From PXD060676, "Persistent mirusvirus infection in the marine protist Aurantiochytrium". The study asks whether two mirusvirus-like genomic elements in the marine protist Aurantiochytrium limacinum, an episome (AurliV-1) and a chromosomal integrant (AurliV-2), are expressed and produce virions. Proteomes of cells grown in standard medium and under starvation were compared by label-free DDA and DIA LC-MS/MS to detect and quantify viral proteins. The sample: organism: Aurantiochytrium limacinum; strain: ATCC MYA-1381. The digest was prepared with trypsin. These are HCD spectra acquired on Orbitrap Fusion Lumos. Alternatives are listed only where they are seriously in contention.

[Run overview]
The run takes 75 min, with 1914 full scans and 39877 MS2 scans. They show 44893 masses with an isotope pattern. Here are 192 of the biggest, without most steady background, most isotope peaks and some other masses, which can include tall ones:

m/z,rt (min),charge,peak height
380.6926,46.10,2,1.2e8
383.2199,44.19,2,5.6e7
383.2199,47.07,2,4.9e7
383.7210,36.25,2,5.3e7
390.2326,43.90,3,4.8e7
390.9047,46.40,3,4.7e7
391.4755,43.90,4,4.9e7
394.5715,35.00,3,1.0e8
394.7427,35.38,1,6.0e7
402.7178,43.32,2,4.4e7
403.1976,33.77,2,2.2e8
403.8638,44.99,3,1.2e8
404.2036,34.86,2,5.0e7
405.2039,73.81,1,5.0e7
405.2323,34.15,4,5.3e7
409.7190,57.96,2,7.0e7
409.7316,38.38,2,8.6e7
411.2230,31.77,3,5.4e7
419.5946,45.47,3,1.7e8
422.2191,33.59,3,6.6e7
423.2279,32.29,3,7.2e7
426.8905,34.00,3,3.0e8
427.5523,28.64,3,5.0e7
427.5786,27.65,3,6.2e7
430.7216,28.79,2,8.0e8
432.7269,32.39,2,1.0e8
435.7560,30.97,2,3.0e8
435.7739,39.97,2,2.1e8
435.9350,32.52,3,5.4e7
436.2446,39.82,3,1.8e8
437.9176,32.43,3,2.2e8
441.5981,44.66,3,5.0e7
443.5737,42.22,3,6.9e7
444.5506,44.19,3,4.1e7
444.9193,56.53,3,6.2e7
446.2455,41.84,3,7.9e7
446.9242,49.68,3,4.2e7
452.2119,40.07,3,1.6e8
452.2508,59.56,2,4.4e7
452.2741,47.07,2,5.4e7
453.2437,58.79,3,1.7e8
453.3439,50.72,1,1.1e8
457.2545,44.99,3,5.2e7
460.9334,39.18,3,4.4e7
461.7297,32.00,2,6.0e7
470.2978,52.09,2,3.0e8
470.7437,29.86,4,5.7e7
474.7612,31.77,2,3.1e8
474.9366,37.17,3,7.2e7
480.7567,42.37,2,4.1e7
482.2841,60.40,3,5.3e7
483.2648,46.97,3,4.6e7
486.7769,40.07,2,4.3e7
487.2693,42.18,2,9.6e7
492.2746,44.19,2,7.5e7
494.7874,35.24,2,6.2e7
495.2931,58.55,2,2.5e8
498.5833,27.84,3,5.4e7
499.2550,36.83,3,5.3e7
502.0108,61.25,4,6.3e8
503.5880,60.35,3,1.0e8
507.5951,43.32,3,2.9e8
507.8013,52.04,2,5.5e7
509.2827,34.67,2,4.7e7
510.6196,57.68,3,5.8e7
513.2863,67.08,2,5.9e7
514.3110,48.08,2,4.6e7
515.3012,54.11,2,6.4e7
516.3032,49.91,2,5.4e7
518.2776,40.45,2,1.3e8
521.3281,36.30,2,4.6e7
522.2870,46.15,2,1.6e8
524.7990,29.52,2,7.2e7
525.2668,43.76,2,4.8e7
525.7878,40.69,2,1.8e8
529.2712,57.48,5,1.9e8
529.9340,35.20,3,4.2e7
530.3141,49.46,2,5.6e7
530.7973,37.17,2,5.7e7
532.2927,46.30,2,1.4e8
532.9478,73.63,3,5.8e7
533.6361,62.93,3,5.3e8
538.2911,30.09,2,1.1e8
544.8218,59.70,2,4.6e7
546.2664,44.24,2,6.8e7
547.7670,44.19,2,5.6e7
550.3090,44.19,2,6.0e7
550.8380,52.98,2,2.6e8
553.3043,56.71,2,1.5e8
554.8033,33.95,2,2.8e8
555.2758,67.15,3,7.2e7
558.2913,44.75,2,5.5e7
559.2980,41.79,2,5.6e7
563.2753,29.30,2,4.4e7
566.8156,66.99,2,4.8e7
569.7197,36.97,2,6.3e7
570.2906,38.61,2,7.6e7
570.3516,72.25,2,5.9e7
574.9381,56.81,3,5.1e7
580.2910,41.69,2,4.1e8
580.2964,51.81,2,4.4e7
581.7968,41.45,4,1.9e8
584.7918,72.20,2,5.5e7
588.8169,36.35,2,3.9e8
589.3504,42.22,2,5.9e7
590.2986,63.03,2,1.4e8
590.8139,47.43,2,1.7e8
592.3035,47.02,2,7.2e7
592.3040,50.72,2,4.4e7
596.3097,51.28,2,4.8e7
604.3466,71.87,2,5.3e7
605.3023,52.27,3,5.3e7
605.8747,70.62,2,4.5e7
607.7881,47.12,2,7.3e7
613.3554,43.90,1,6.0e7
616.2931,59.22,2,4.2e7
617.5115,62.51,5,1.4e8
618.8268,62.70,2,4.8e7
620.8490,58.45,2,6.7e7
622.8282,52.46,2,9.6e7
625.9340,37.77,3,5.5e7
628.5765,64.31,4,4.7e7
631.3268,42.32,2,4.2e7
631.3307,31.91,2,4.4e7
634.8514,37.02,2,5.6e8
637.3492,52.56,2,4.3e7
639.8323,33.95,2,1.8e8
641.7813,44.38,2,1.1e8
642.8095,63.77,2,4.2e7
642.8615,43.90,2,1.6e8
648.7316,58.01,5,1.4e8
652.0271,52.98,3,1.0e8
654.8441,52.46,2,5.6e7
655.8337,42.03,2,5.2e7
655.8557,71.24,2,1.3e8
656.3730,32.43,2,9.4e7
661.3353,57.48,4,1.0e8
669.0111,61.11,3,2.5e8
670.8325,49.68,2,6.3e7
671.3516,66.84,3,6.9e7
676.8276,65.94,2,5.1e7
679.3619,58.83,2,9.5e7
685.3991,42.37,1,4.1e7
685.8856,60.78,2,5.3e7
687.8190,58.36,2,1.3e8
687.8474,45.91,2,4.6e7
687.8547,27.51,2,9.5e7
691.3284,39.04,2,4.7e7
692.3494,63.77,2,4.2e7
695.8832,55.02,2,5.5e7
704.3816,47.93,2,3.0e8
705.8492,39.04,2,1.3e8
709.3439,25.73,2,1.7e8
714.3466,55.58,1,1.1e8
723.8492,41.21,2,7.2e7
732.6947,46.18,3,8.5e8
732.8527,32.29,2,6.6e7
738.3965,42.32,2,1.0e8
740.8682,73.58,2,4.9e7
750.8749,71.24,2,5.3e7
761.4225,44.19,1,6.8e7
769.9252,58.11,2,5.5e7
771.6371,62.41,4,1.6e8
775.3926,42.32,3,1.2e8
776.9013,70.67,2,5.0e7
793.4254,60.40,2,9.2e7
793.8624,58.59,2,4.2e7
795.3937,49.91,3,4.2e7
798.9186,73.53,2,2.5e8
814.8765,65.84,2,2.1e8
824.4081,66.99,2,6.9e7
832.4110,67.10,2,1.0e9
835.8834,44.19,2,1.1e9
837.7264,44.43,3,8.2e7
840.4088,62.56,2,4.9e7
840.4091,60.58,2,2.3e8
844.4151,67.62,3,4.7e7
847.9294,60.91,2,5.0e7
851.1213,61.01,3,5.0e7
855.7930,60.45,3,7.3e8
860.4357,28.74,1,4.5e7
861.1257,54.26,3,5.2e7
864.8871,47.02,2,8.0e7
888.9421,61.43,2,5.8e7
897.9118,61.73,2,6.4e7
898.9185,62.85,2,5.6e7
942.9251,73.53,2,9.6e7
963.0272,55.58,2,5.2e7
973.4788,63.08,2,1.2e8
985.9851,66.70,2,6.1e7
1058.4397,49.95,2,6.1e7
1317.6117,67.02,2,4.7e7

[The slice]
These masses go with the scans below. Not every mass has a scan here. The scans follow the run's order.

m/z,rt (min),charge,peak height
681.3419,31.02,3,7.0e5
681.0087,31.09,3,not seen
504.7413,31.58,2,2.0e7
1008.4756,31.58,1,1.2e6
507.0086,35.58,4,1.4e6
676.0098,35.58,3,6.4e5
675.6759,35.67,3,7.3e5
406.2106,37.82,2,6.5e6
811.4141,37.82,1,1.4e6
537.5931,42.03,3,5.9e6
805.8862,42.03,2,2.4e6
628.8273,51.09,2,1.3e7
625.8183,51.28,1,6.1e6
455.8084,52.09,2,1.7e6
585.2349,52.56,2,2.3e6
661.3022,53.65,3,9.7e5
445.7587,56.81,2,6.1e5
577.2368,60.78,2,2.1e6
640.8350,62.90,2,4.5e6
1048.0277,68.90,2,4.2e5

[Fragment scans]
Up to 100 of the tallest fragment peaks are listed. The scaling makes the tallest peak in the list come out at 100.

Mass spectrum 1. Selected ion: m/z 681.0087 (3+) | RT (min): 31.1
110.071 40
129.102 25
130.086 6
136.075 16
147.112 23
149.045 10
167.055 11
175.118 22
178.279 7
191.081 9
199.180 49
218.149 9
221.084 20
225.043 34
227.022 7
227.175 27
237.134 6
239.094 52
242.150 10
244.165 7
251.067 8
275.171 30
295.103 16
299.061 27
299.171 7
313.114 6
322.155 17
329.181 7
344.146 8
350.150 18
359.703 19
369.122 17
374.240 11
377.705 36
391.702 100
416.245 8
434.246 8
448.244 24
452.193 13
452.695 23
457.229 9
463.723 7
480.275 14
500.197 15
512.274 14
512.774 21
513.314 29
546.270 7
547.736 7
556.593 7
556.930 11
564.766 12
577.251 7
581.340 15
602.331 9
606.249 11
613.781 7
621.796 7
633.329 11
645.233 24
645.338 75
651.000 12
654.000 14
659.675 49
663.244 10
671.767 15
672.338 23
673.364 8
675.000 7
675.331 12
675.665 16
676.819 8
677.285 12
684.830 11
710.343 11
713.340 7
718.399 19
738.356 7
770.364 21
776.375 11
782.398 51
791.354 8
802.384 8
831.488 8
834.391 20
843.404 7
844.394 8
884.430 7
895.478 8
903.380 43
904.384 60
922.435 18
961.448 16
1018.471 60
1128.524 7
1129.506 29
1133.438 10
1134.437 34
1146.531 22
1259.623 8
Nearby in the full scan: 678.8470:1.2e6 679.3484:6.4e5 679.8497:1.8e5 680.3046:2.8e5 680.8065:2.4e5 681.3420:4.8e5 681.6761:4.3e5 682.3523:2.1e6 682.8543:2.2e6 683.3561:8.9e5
Rank 1: M[+15.9949]REIVHIQGGQCGNQVGAK
Estimated probability: 0.99
Fragment matches: [(110.071, "immonium H"), (129.102, "y1-H2O"), (130.086, "y1-NH3"), (147.112, "y1"), (218.149, "y2"), (275.171, "y3"), (299.171, "internal-IQG"), (374.240, "y4"), (391.702, "b6^2"), (448.244, "b7^2"), (512.274, "b8^2"), (546.270, "b4"), (581.340, "b5-CH4SO"), (621.796, "y13-NH3^2"), (633.329, "b11^2"), (645.338, "b5"), (659.675, "precursor-CH4SO^3"), (673.364, "y7"), (675.000, "precursor-H2O^3"), (675.331, "precursor-NH3^3"), (675.665, "precursor-NH3^3 M+1"), (684.830, "b12^2"), (713.340, "b13^2"), (718.399, "b6-CH4SO"), (770.364, "b14^2"), (776.375, "y8"), (782.398, "b6"), (831.488, "b7-CH4SO"), (834.391, "b15^2"), (895.478, "b7"), (961.448, "y10"), (1018.471, "y11"), (1129.506, "y12-NH3"), (1146.531, "y12"), (1259.623, "y13")]

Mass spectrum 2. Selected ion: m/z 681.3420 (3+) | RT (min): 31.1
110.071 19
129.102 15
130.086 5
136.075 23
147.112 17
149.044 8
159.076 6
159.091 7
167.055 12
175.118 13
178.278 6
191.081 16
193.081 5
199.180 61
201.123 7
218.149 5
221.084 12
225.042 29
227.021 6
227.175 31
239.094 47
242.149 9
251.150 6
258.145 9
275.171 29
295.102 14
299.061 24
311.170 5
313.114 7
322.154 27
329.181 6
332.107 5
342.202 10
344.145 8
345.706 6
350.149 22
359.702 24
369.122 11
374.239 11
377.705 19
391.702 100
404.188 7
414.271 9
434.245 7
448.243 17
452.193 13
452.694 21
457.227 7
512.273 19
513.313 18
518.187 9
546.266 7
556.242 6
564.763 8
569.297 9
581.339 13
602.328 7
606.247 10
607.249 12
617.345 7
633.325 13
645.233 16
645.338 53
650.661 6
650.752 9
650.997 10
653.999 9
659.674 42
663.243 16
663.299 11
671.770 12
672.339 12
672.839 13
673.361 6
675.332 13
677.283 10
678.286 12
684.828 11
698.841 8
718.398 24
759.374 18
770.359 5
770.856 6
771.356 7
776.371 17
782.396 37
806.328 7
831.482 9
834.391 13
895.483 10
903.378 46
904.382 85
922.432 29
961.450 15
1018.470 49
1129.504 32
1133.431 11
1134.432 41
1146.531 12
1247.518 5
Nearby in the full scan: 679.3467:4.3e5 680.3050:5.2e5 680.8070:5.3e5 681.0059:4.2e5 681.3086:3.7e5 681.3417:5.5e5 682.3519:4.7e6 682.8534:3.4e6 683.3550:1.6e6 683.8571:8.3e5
Rank 1: M[+15.9949]REIVHIQGGQCGNQVGAK selected as M+1
Estimated probability: 0.99
Fragment matches: [(110.071, "immonium H"), (129.102, "y1-H2O"), (130.086, "y1-NH3"), (147.112, "y1"), (201.123, "y2-NH3"), (218.149, "y2"), (258.145, "y3-NH3"), (275.171, "y3"), (342.202, "internal-EIV"), (374.239, "y4"), (391.702, "b6^2"), (448.243, "b7^2"), (512.273, "b8^2"), (546.266, "b4"), (569.297, "b10^2"), (581.339, "b5-CH4SO"), (617.345, "a5"), (633.325, "b11^2"), (645.338, "b5"), (659.674, "precursor-CH4SO^3"), (673.361, "y7"), (675.332, "precursor-NH3^3"), (684.828, "b12^2"), (698.841, "y14^2"), (718.398, "b6-CH4SO"), (770.359, "b14^2"), (770.856, "b14^2 M+1"), (771.356, "b14^2 M+2"), (776.371, "y8"), (782.396, "b6"), (831.482, "b7-CH4SO"), (834.391, "b15^2"), (895.483, "b7"), (961.450, "y10"), (1018.470, "y11"), (1129.504, "y12-NH3"), (1146.531, "y12")]

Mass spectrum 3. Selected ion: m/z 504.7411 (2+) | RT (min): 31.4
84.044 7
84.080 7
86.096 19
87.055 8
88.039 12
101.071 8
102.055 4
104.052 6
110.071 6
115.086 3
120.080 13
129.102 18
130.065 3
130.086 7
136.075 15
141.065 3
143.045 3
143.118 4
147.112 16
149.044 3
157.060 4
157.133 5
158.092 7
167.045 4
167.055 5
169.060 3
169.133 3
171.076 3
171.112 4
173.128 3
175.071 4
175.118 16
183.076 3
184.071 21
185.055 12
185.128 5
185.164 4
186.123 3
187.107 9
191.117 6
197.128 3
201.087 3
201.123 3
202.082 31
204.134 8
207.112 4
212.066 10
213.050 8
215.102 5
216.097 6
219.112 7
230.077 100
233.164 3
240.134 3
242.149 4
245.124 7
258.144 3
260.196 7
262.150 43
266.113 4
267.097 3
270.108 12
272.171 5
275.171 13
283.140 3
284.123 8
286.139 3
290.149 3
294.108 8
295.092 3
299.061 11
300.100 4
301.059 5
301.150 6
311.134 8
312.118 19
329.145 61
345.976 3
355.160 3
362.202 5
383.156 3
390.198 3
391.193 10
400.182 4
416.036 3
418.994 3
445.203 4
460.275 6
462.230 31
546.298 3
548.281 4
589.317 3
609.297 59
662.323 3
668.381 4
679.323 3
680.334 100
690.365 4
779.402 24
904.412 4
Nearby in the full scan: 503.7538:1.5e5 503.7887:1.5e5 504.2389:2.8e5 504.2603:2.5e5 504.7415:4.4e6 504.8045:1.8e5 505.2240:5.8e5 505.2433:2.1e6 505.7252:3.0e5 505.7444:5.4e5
Rank 1: NDVAFAESR
Estimated probability: 0.99
Fragment matches: [(84.044, "immonium E-H2O"), (87.055, "a1"), (88.039, "immonium D"), (102.055, "immonium E"), (120.080, "immonium F"), (143.118, "internal-VA-CO"), (158.092, "y1-NH3"), (171.112, "internal-VA"), (175.118, "y1"), (183.076, "internal-AE-H2O"), (187.107, "internal-DV-CO"), (191.117, "internal-AF-CO"), (201.087, "internal-AE"), (202.082, "a2"), (212.066, "b2-H2O"), (213.050, "b2-NH3"), (215.102, "internal-DV"), (219.112, "internal-AF"), (230.077, "b2"), (245.124, "y2-NH3"), (262.150, "y2"), (286.139, "internal-DVA"), (290.149, "internal-AFA"), (301.150, "a3"), (311.134, "b3-H2O"), (312.118, "b3-NH3"), (329.145, "b3"), (383.156, "b4-NH3"), (391.193, "y3"), (400.182, "b4"), (445.203, "y4-NH3"), (462.230, "y4"), (609.297, "y5"), (662.323, "y6-H2O"), (680.334, "y6"), (779.402, "y7")]

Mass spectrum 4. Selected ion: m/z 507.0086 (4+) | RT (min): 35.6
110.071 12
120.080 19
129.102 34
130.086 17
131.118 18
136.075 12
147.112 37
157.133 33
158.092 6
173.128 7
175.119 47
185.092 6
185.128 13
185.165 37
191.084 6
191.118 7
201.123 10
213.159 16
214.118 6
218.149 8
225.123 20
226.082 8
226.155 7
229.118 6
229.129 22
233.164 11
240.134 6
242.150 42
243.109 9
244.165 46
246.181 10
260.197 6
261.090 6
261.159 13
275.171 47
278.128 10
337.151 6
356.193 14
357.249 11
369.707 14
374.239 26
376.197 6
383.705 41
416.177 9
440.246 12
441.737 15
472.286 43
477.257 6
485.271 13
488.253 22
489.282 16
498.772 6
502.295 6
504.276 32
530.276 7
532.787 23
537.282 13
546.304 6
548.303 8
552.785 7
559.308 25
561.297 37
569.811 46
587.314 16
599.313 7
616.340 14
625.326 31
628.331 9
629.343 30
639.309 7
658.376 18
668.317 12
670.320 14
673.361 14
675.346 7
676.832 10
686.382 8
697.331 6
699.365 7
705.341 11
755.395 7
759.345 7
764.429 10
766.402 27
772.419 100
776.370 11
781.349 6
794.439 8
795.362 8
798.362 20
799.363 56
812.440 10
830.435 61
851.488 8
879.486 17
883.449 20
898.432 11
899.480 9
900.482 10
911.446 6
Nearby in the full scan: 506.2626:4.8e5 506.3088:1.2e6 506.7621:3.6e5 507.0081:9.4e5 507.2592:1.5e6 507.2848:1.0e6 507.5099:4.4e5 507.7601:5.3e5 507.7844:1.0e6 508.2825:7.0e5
Compared with scan 1, this peptide measures about 16.00 Da lighter. Shared peaks include scan 1's y1, y2, y3, y4, y7 and y8. Moved by the same mass, divided by the ion's charge: that scan's b4 to 530.276, b5 to 629.343, b6 to 766.402, b6^2 to 383.705, b7 to 879.486.
Rank 1: MREIVHIQGGQCGNQVGAK
Estimated probability: 0.99
Fragment matches: [(110.071, "immonium H"), (129.102, "y1-H2O"), (130.086, "y1-NH3"), (147.112, "y1"), (201.123, "y2-NH3"), (218.149, "y2"), (243.109, "internal-QGG"), (275.171, "y3"), (356.193, "internal-IQGG"), (374.239, "y4"), (383.705, "b6^2"), (440.246, "b7^2"), (485.271, "y5-NH3"), (502.295, "y5"), (504.276, "b8^2"), (530.276, "b4"), (532.787, "b9^2"), (552.785, "b10-NH3^2"), (561.297, "b10^2"), (599.313, "y6-NH3"), (616.340, "y6"), (625.326, "b11^2"), (629.343, "b5"), (668.317, "b12-NH3^2"), (673.361, "y7"), (676.832, "b12^2"), (705.341, "b13^2"), (759.345, "y8-NH3"), (766.402, "b6"), (776.370, "y8"), (851.488, "a7"), (879.486, "b7")]

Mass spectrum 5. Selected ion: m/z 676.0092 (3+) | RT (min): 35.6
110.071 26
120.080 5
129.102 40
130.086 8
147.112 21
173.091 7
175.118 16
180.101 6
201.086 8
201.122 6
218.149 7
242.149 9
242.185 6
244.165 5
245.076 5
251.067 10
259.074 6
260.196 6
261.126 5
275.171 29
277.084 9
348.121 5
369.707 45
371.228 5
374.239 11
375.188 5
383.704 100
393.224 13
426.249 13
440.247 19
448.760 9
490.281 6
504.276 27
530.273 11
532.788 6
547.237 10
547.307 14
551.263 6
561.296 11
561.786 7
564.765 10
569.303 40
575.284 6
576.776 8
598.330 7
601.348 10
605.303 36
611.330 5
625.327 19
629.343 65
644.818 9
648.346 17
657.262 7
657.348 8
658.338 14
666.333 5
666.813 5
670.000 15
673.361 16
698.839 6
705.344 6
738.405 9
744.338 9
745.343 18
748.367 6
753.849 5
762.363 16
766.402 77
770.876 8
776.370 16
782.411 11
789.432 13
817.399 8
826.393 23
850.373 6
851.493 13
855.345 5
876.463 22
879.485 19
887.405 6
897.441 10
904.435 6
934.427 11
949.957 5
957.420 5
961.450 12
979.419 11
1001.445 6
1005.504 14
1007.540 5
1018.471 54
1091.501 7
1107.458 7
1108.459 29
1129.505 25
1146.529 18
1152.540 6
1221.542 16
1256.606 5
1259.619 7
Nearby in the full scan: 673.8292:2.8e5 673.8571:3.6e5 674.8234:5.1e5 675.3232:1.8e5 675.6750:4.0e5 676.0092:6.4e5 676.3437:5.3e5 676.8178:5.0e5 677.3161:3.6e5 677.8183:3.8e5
Rank 1: MREIVHIQGGQCGNQVGAK selected as M+1
Estimated probability: 0.99
Fragment matches: [(110.071, "immonium H"), (129.102, "y1-H2O"), (130.086, "y1-NH3"), (147.112, "y1"), (201.122, "y2-NH3"), (218.149, "y2"), (242.149, "internal-IQ"), (275.171, "y3"), (374.239, "y4"), (375.188, "b6-NH3^2"), (383.704, "b6^2"), (440.247, "b7^2"), (504.276, "b8^2"), (530.273, "b4"), (532.788, "b9^2"), (561.296, "b10^2"), (601.348, "a5"), (611.330, "b5-H2O"), (625.327, "b11^2"), (629.343, "b5"), (670.000, "precursor-NH3^3"), (673.361, "y7"), (698.839, "y14^2"), (705.344, "b13^2"), (738.405, "a6"), (748.367, "y15^2"), (753.849, "b14-NH3^2"), (762.363, "b14^2"), (766.402, "b6"), (776.370, "y8"), (826.393, "b15^2"), (851.493, "a7"), (879.485, "b7"), (887.405, "y9-NH3"), (904.435, "y9"), (961.450, "y10"), (1001.445, "y11-NH3"), (1007.540, "b8"), (1018.471, "y11"), (1129.505, "y12-NH3"), (1146.529, "y12"), (1259.619, "y13")]

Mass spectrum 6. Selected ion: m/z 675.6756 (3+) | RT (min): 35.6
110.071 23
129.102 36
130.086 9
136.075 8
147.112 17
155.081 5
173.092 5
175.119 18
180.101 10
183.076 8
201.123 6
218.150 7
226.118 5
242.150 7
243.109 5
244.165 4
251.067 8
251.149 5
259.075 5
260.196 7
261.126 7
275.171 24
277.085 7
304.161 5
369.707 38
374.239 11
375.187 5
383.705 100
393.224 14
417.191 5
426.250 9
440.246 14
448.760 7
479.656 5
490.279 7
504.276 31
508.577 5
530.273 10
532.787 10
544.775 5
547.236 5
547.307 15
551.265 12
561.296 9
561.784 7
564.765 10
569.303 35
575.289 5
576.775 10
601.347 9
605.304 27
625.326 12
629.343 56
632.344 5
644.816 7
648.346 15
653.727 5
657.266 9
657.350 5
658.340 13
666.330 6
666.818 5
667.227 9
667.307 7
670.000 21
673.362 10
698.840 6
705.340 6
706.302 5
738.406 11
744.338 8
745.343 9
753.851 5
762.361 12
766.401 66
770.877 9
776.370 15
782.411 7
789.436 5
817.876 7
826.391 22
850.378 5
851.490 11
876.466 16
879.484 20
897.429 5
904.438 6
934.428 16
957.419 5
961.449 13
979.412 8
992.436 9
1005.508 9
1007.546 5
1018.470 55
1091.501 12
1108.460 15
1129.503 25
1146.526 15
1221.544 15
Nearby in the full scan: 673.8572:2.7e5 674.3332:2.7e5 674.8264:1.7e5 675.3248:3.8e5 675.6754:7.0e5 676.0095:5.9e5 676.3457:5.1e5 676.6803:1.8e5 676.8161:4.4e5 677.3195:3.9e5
The same neutral mass as scan 4, at another charge and at about the same time. Shared peaks include scan 4's b11^2, b13^2, y1, y2, y3, y4, y7 and y8.
Rank 1: MREIVHIQGGQCGNQVGAK
Estimated probability: 0.99
Fragment matches: [(110.071, "immonium H"), (129.102, "y1-H2O"), (130.086, "y1-NH3"), (147.112, "y1"), (201.123, "y2-NH3"), (218.150, "y2"), (242.150, "internal-IQ"), (243.109, "internal-NQ"), (251.149, "internal-HI"), (275.171, "y3"), (374.239, "y4"), (375.187, "b6-NH3^2"), (383.705, "b6^2"), (417.191, "b3"), (440.246, "b7^2"), (504.276, "b8^2"), (530.273, "b4"), (532.787, "b9^2"), (561.296, "b10^2"), (601.347, "a5"), (625.326, "b11^2"), (629.343, "b5"), (670.000, "precursor-NH3^3"), (673.362, "y7"), (698.840, "y14^2"), (705.340, "b13^2"), (738.406, "a6"), (753.851, "b14-NH3^2"), (762.361, "b14^2"), (766.401, "b6"), (776.370, "y8"), (817.876, "b15-NH3^2"), (826.391, "b15^2"), (851.490, "a7"), (879.484, "b7"), (961.449, "y10"), (1007.546, "b8"), (1018.470, "y11"), (1129.503, "y12-NH3"), (1146.526, "y12")]

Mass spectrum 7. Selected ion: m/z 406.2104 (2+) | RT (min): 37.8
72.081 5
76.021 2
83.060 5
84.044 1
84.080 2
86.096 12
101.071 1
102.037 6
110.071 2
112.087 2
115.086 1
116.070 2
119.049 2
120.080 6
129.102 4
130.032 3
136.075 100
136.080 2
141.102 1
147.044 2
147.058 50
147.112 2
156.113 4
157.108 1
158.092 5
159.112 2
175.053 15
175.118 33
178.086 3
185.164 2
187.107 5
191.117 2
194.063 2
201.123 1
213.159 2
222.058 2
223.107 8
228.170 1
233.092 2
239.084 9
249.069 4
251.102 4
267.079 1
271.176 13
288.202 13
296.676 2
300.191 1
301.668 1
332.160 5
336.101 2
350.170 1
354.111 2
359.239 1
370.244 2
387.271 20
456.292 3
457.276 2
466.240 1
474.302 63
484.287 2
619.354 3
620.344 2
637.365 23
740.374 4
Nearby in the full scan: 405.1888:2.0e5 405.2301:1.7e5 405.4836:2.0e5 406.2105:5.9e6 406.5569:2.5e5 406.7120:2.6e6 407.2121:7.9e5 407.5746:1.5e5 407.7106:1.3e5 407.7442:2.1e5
Rank 1: ACYSVLR
Estimated probability: 0.99
Fragment matches: [(72.081, "immonium V"), (86.096, "immonium L/I"), (112.087, "immonium R-NH3"), (136.075, "immonium Y"), (147.058, "a2"), (157.108, "y1-H2O"), (158.092, "y1-NH3"), (159.112, "internal-SV-CO"), (175.053, "b2"), (175.118, "y1"), (185.164, "internal-VL-CO"), (187.107, "internal-SV"), (213.159, "internal-VL"), (223.107, "internal-YS-CO"), (233.092, "internal-YS-H2O"), (239.084, "internal-CY-CO"), (251.102, "internal-YS"), (267.079, "internal-CY"), (271.176, "y2-NH3"), (288.202, "y2"), (300.191, "internal-SVL"), (332.160, "internal-YSV-H2O"), (336.101, "internal-CYS-H2O"), (350.170, "internal-YSV"), (354.111, "internal-CYS"), (370.244, "y3-NH3"), (387.271, "y3"), (456.292, "y4-H2O"), (457.276, "y4-NH3"), (474.302, "y4"), (619.354, "y5-H2O"), (620.344, "y5-NH3"), (637.365, "y5"), (740.374, "y6")]

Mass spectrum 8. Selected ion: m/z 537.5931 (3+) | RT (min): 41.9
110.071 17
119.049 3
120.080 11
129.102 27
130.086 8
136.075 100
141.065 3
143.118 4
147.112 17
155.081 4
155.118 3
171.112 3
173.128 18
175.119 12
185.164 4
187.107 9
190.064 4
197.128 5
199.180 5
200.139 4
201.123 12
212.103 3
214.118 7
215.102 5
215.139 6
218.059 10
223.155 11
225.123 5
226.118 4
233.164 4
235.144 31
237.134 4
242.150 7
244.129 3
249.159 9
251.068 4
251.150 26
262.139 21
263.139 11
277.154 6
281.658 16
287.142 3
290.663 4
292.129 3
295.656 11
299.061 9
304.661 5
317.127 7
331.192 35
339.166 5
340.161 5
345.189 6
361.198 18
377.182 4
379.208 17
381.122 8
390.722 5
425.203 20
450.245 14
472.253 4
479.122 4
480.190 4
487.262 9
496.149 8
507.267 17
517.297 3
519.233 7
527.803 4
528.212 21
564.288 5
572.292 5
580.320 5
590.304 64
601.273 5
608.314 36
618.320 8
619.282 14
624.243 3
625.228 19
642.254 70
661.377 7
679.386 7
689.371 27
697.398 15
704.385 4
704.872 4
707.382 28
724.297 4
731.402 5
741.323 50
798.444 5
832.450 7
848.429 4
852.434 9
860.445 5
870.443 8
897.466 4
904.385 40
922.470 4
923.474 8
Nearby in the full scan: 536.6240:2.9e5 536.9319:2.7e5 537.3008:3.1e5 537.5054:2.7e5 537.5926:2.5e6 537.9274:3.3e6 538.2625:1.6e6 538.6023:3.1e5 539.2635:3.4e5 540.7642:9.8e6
Rank 1: HLQAGTVYVNCYDK
Estimated probability: 0.99
Fragment matches: [(110.071, "immonium H"), (129.102, "y1-H2O"), (130.086, "y1-NH3"), (136.075, "immonium Y"), (147.112, "y1"), (173.128, "internal-TV-CO"), (190.064, "internal-NC-CO"), (201.123, "internal-TV"), (214.118, "internal-VN"), (218.059, "internal-NC"), (223.155, "a2"), (235.144, "internal-VY-CO"), (242.150, "internal-LQ"), (244.129, "y2-H2O"), (251.150, "b2"), (262.139, "y2"), (263.139, "internal-VY"), (295.656, "b6-H2O^2"), (304.661, "b6^2"), (317.127, "internal-VNC"), (345.189, "b7-H2O^2"), (361.198, "b3-H2O"), (377.182, "internal-YVN"), (379.208, "b3"), (381.122, "internal-NCY"), (425.203, "y3"), (450.245, "b4"), (480.190, "internal-YVNC"), (496.149, "internal-NCYD"), (507.267, "b5"), (528.212, "y4"), (580.320, "a6"), (590.304, "b6-H2O"), (608.314, "b6"), (624.243, "y5-H2O"), (625.228, "y5-NH3"), (642.254, "y5"), (679.386, "a7"), (689.371, "b7-H2O"), (707.382, "b7"), (724.297, "y6-NH3"), (741.323, "y6"), (852.434, "b8-H2O"), (870.443, "b8"), (904.385, "y7")]

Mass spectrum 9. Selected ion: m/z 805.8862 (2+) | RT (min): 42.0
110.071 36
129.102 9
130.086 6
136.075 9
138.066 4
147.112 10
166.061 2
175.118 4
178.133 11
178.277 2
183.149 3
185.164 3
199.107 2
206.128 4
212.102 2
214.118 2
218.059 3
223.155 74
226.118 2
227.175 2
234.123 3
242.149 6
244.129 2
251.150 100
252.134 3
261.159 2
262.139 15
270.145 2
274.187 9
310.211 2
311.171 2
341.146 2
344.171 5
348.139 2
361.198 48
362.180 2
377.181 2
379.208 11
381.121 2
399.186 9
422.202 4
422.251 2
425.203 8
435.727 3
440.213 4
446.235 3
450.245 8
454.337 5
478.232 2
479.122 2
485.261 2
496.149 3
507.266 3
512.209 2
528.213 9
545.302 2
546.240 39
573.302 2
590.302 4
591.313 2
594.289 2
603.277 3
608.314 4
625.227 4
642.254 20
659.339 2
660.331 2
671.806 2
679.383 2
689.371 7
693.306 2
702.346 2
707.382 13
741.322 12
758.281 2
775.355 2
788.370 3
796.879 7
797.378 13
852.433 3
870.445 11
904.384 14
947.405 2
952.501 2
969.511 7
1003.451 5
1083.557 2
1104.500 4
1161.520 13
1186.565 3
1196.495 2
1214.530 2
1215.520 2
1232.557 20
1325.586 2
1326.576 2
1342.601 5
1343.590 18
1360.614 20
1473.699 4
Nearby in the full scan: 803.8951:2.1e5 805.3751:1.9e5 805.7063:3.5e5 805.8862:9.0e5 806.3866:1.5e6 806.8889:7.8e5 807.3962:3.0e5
Same neutral mass as scan 8, in a different charge state and at about the same time. Shared peaks include scan 8's b8, y1, y2, y3, y4, y5, y6 and y7.
Rank 1: HLQAGTVYVNCYDK
Estimated probability: 0.99
Fragment matches: [(110.071, "immonium H"), (129.102, "y1-H2O"), (130.086, "y1-NH3"), (136.075, "immonium Y"), (147.112, "y1"), (214.118, "internal-VN"), (218.059, "internal-NC"), (223.155, "a2"), (242.149, "internal-LQ"), (244.129, "y2-H2O"), (251.150, "b2"), (262.139, "y2"), (361.198, "b3-H2O"), (362.180, "b3-NH3"), (377.181, "internal-YVN"), (379.208, "b3"), (381.121, "internal-NCY"), (422.251, "a4"), (425.203, "y3"), (435.727, "b8^2"), (450.245, "b4"), (485.261, "b9^2"), (496.149, "internal-NCYD"), (507.266, "b5"), (528.213, "y4"), (590.302, "b6-H2O"), (608.314, "b6"), (625.227, "y5-NH3"), (642.254, "y5"), (671.806, "y12-H2O^2"), (679.383, "a7"), (689.371, "b7-H2O"), (707.382, "b7"), (741.322, "y6"), (796.879, "precursor-H2O^2"), (797.378, "precursor-NH3^2"), (852.433, "b8-H2O"), (870.445, "b8"), (904.384, "y7"), (969.511, "b9"), (1003.451, "y8"), (1083.557, "b10"), (1104.500, "y9"), (1161.520, "y10"), (1186.565, "b11"), (1232.557, "y11"), (1342.601, "y12-H2O"), (1343.590, "y12-NH3"), (1360.614, "y12"), (1473.699, "y13")]

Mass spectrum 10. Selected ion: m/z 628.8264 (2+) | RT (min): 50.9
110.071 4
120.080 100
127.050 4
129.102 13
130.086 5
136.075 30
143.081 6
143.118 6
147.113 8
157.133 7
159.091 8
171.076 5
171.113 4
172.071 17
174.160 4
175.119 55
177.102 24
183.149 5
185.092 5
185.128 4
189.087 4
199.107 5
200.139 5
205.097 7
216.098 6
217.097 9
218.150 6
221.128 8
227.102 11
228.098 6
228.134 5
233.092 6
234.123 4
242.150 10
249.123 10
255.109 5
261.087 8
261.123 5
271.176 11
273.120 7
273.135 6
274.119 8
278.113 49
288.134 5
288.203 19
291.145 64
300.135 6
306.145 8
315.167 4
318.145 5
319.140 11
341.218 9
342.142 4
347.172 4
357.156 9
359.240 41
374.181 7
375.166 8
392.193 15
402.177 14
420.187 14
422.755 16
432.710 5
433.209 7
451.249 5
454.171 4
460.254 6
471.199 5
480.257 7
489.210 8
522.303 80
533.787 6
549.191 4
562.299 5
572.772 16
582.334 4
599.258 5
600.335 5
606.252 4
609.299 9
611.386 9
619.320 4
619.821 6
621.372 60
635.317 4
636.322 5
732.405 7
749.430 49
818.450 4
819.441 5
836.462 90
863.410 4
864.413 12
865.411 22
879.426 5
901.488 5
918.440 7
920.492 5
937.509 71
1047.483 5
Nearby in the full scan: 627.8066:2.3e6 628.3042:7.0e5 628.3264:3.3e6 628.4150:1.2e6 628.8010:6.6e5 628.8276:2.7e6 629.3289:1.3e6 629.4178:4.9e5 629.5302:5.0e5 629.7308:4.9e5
Rank 1: GGGFTSQVYAIR selected as M+1
Estimated probability: 0.99
Fragment matches: [(120.080, "immonium F"), (136.075, "immonium Y"), (157.133, "internal-AI-CO"), (171.076, "internal-TS-H2O"), (172.071, "b3"), (175.119, "y1"), (177.102, "internal-GF-CO"), (185.128, "internal-AI"), (189.087, "internal-TS"), (200.139, "internal-QV-CO"), (205.097, "internal-GF"), (216.098, "internal-SQ"), (221.128, "internal-FT-CO"), (228.134, "internal-QV"), (249.123, "internal-FT"), (271.176, "y2-NH3"), (288.134, "internal-GFT-H2O"), (288.203, "y2"), (291.145, "a4"), (306.145, "internal-GFT"), (315.167, "internal-SQV"), (319.140, "b4"), (359.240, "y3"), (392.193, "a5"), (402.177, "b5-H2O"), (420.187, "b5"), (460.254, "y8-H2O^2"), (489.210, "b6-H2O"), (522.303, "y4"), (533.787, "y9-H2O^2"), (562.299, "y10-H2O^2"), (619.320, "precursor-H2O^2"), (619.821, "precursor-H2O^2 M+1"), (621.372, "y5"), (732.405, "y6-NH3"), (749.430, "y6"), (818.450, "y7-H2O"), (819.441, "y7-NH3"), (836.462, "y7"), (937.509, "y8")]

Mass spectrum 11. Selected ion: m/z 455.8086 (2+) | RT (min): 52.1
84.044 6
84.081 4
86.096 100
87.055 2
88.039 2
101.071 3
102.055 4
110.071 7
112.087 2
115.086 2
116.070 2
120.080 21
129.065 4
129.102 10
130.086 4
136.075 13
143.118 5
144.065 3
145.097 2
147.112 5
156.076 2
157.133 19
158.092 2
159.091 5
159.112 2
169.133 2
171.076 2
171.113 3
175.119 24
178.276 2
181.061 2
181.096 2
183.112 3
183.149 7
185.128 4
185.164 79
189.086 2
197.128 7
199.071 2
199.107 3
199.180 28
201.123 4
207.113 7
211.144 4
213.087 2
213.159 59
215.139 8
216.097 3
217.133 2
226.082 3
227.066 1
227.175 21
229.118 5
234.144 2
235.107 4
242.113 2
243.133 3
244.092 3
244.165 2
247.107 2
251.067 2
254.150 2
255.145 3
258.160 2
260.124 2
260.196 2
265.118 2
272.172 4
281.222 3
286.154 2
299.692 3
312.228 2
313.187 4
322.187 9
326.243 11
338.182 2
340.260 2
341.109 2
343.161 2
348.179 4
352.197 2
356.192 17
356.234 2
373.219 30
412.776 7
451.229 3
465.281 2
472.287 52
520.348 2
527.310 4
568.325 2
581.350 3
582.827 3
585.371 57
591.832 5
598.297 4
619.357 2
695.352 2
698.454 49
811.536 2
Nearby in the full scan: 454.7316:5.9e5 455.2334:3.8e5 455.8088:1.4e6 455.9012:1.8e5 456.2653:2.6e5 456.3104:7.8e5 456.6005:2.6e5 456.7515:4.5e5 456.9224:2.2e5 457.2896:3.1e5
Rank 1: VLLLVPTR
Estimated probability: 0.95
Fragment matches: [(86.096, "immonium L/I"), (112.087, "immonium R-NH3"), (158.092, "y1-NH3"), (169.133, "internal-VP-CO"), (171.113, "internal-PT-CO"), (175.119, "y1"), (181.096, "internal-PT-H2O"), (185.164, "a2"), (197.128, "internal-VP"), (199.107, "internal-PT"), (199.180, "internal-LL-CO"), (213.159, "b2"), (227.175, "internal-LL"), (326.243, "b3"), (340.260, "internal-LLL"), (356.192, "y3-NH3"), (373.219, "y3"), (472.287, "y4"), (585.371, "y5"), (698.454, "y6"), (811.536, "y7")]

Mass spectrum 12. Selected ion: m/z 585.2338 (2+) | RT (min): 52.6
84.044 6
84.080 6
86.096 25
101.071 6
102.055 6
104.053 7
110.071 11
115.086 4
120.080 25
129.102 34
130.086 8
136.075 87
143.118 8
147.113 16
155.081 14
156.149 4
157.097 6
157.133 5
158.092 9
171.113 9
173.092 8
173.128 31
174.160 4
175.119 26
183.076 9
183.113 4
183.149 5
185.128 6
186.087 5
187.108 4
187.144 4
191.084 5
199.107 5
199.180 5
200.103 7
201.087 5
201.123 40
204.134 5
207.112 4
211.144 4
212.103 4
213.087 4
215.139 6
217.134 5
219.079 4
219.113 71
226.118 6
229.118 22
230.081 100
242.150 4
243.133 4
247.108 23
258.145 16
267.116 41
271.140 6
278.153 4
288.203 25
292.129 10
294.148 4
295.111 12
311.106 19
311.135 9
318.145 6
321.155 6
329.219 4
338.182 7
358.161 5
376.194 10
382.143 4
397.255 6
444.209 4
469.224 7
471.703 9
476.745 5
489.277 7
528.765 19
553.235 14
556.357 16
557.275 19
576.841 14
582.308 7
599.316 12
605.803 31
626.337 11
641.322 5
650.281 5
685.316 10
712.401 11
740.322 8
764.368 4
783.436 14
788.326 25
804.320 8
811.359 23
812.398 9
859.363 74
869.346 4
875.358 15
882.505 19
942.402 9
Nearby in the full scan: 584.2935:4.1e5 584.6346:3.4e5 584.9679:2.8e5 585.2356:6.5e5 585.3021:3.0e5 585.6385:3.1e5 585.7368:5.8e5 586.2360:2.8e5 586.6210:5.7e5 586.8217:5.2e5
Rank 1: YM[+15.9949]ACCLMYR
Estimated probability: 0.99
Fragment matches: [(86.096, "immonium L/I"), (104.053, "immonium M"), (136.075, "immonium Y"), (158.092, "y1-NH3"), (175.119, "y1"), (247.108, "b2-CH4SO"), (311.106, "b2"), (318.145, "b3-CH4SO"), (321.155, "y2-NH3"), (338.182, "y2"), (382.143, "b3"), (469.224, "y3"), (553.235, "precursor-CH4SO^2"), (582.308, "y4"), (685.316, "y5"), (788.326, "y6"), (859.363, "y7"), (942.402, "y8-CH4SO")]

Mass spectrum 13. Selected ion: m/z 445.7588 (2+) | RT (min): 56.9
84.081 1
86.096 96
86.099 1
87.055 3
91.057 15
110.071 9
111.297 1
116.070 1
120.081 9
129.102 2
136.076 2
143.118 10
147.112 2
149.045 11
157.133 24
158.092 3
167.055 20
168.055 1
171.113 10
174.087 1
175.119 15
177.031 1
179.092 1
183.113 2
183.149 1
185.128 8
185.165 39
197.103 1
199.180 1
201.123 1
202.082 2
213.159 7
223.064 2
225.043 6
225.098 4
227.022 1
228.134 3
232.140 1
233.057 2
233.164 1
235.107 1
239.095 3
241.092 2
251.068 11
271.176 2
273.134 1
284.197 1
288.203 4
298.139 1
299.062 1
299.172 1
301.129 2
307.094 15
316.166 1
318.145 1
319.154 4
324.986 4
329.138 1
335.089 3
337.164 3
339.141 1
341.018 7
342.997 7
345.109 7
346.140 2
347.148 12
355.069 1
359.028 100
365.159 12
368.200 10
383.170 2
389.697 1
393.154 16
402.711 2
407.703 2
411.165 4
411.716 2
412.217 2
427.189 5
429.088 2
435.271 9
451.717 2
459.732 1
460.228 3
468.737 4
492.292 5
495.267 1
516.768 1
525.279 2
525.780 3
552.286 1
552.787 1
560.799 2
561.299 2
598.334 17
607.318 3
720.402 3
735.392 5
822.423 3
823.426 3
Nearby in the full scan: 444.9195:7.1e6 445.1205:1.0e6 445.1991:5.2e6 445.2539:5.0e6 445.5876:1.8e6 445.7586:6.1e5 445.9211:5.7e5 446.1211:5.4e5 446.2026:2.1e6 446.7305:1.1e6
Rank 1: VALDFIGR
Estimated probability: 0.45
Fragment matches: [(86.096, "immonium L/I"), (120.081, "immonium F"), (143.118, "a2"), (158.092, "y1-NH3"), (171.113, "b2"), (175.119, "y1"), (232.140, "y2"), (284.197, "b3"), (492.292, "y4"), (607.318, "y5"), (720.402, "y6")]

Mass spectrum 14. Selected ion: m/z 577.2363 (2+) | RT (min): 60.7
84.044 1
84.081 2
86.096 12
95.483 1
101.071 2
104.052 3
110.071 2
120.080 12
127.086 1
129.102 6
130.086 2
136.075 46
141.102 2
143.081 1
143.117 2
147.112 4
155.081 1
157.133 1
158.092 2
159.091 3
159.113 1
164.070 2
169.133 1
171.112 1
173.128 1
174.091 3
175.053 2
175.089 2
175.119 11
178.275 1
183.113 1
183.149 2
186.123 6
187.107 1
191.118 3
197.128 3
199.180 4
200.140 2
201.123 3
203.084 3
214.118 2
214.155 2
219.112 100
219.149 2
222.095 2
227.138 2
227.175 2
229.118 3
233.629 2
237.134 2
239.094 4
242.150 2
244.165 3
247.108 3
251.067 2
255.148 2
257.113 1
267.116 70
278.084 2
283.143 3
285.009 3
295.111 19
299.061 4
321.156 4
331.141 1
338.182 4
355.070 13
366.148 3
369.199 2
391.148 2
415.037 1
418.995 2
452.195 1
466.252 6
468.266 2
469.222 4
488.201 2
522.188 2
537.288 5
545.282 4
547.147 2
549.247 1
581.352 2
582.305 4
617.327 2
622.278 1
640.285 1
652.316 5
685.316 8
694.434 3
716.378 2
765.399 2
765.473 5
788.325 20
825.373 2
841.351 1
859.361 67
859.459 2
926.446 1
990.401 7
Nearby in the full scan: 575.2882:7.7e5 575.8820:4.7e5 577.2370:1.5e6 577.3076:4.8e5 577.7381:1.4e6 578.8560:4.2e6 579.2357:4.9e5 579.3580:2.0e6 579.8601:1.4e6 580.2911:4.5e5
Against scan 12, this peptide measures about 15.99 Da lighter. Recurring here: that scan's y1, y2, y3, y4, y5, y6 and y7. Moved by the same mass: scan 12's b2 to 295.111, b3 to 366.148.
Rank 1: YMACCLMYR
Estimated probability: 0.99
Fragment matches: [(86.096, "immonium L/I"), (104.052, "immonium M"), (136.075, "immonium Y"), (158.092, "y1-NH3"), (175.053, "internal-AC"), (175.089, "internal-MA-CO"), (175.119, "y1"), (203.084, "internal-MA"), (267.116, "a2"), (283.143, "y4-NH3^2"), (295.111, "b2"), (321.156, "y2-NH3"), (338.182, "y2"), (366.148, "b3"), (391.148, "internal-ACCL"), (452.195, "y3-NH3"), (469.222, "y3"), (582.305, "y4"), (685.316, "y5"), (788.325, "y6"), (859.361, "y7"), (990.401, "y8")]

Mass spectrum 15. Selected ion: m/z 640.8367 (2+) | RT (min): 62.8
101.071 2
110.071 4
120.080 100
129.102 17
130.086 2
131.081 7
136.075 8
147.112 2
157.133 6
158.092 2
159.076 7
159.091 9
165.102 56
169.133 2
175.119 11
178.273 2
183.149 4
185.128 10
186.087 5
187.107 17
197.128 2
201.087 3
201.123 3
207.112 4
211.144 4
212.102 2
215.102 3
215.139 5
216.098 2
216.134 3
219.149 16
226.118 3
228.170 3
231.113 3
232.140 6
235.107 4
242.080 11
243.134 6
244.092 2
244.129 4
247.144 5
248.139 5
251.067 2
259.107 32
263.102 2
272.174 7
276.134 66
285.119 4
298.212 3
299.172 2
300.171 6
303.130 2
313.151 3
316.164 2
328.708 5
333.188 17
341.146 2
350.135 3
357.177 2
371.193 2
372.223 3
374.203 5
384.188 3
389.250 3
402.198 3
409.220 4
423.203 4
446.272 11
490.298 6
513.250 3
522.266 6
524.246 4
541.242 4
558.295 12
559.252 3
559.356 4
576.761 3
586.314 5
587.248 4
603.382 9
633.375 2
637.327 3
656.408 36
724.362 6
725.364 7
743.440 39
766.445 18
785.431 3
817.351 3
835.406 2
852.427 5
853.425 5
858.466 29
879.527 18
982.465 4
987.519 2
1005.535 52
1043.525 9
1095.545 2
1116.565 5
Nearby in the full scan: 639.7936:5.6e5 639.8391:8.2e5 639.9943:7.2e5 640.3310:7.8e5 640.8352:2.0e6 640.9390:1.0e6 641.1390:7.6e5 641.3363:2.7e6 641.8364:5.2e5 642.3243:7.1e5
Rank 1: FQFN[+0.9840]SPIITGR
Estimated probability: 0.99
Fragment matches: [(101.071, "immonium Q"), (120.080, "immonium F"), (131.081, "internal-TG-CO"), (158.092, "y1-NH3"), (159.076, "internal-TG"), (175.119, "y1"), (183.149, "internal-PI-CO"), (197.128, "internal-IT-H2O"), (211.144, "internal-PI"), (215.139, "internal-IT"), (232.140, "y2"), (235.107, "internal-FN[+0.9840]-CO"), (248.139, "a2"), (259.107, "b2-NH3"), (263.102, "internal-FN[+0.9840]"), (276.134, "b2"), (316.164, "y3-NH3"), (328.708, "y6^2"), (333.188, "y3"), (350.135, "internal-FN[+0.9840]S"), (372.223, "y7^2"), (423.203, "b3"), (446.272, "y4"), (558.295, "y10-H2O^2"), (559.356, "y5"), (656.408, "y6"), (743.440, "y7"), (858.466, "y8"), (987.519, "y9-H2O"), (1005.535, "y9"), (1116.565, "y10-NH3")]

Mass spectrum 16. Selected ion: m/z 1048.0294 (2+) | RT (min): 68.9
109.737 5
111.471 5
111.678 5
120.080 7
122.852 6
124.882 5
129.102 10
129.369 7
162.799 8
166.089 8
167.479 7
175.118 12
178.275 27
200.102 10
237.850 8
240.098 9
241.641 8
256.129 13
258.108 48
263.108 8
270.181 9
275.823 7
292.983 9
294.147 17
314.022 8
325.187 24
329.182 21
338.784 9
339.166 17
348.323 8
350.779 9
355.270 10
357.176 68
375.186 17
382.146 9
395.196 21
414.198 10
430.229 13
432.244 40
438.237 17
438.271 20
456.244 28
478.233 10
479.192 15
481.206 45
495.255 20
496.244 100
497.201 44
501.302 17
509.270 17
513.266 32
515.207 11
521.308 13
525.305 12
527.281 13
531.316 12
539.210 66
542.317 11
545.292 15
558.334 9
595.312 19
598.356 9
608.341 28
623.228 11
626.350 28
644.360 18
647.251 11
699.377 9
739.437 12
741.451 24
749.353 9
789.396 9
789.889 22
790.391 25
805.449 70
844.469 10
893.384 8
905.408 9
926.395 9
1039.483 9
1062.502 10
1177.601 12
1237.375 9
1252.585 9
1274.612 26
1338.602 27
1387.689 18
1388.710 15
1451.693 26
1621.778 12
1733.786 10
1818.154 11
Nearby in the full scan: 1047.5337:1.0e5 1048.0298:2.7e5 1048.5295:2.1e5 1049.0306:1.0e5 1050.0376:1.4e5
Rank 1: TSSVVGILSDDTDPLVTTM[+15.9949]K
Estimated probability: 0.99
Fragment matches: [(129.102, "y1-H2O"), (258.108, "b3-H2O"), (270.181, "internal-VGI"), (294.147, "y2"), (357.176, "b4-H2O"), (375.186, "b4"), (395.196, "y3"), (432.244, "y4-CH4SO"), (456.244, "b5-H2O"), (478.233, "y4-H2O"), (496.244, "y4"), (513.266, "b6-H2O"), (531.316, "y5-CH4SO"), (595.312, "y5"), (626.350, "b7-H2O"), (644.360, "b7"), (739.437, "b8-H2O"), (741.451, "y7-CH4SO"), (805.449, "y7"), (844.469, "b9"), (1274.612, "y12-CH4SO"), (1338.602, "y12"), (1387.689, "y13-CH4SO"), (1451.693, "y13"), (1621.778, "y15")]

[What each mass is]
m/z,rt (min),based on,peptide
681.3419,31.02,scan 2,M[+15.9949]REIVHIQGGQCGNQVGAK selected as M+1
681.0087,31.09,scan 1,M[+15.9949]REIVHIQGGQCGNQVGAK
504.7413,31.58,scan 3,NDVAFAESR
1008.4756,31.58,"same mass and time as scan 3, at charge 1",NDVAFAESR
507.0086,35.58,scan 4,MREIVHIQGGQCGNQVGAK
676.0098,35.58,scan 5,MREIVHIQGGQCGNQVGAK selected as M+1
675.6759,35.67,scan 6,MREIVHIQGGQCGNQVGAK
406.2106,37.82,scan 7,ACYSVLR
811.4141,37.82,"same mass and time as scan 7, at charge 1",ACYSVLR
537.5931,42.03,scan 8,HLQAGTVYVNCYDK
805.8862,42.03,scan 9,HLQAGTVYVNCYDK
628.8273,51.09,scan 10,GGGFTSQVYAIR selected as M+1
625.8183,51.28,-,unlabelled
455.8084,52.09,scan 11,VLLLVPTR
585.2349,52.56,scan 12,YM[+15.9949]ACCLMYR
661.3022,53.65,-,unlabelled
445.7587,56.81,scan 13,VALDFIGR (only a guess)
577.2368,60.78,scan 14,YMACCLMYR
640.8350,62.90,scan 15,FQFN[+0.9840]SPIITGR
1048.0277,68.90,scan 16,TSSVVGILSDDTDPLVTTM[+15.9949]K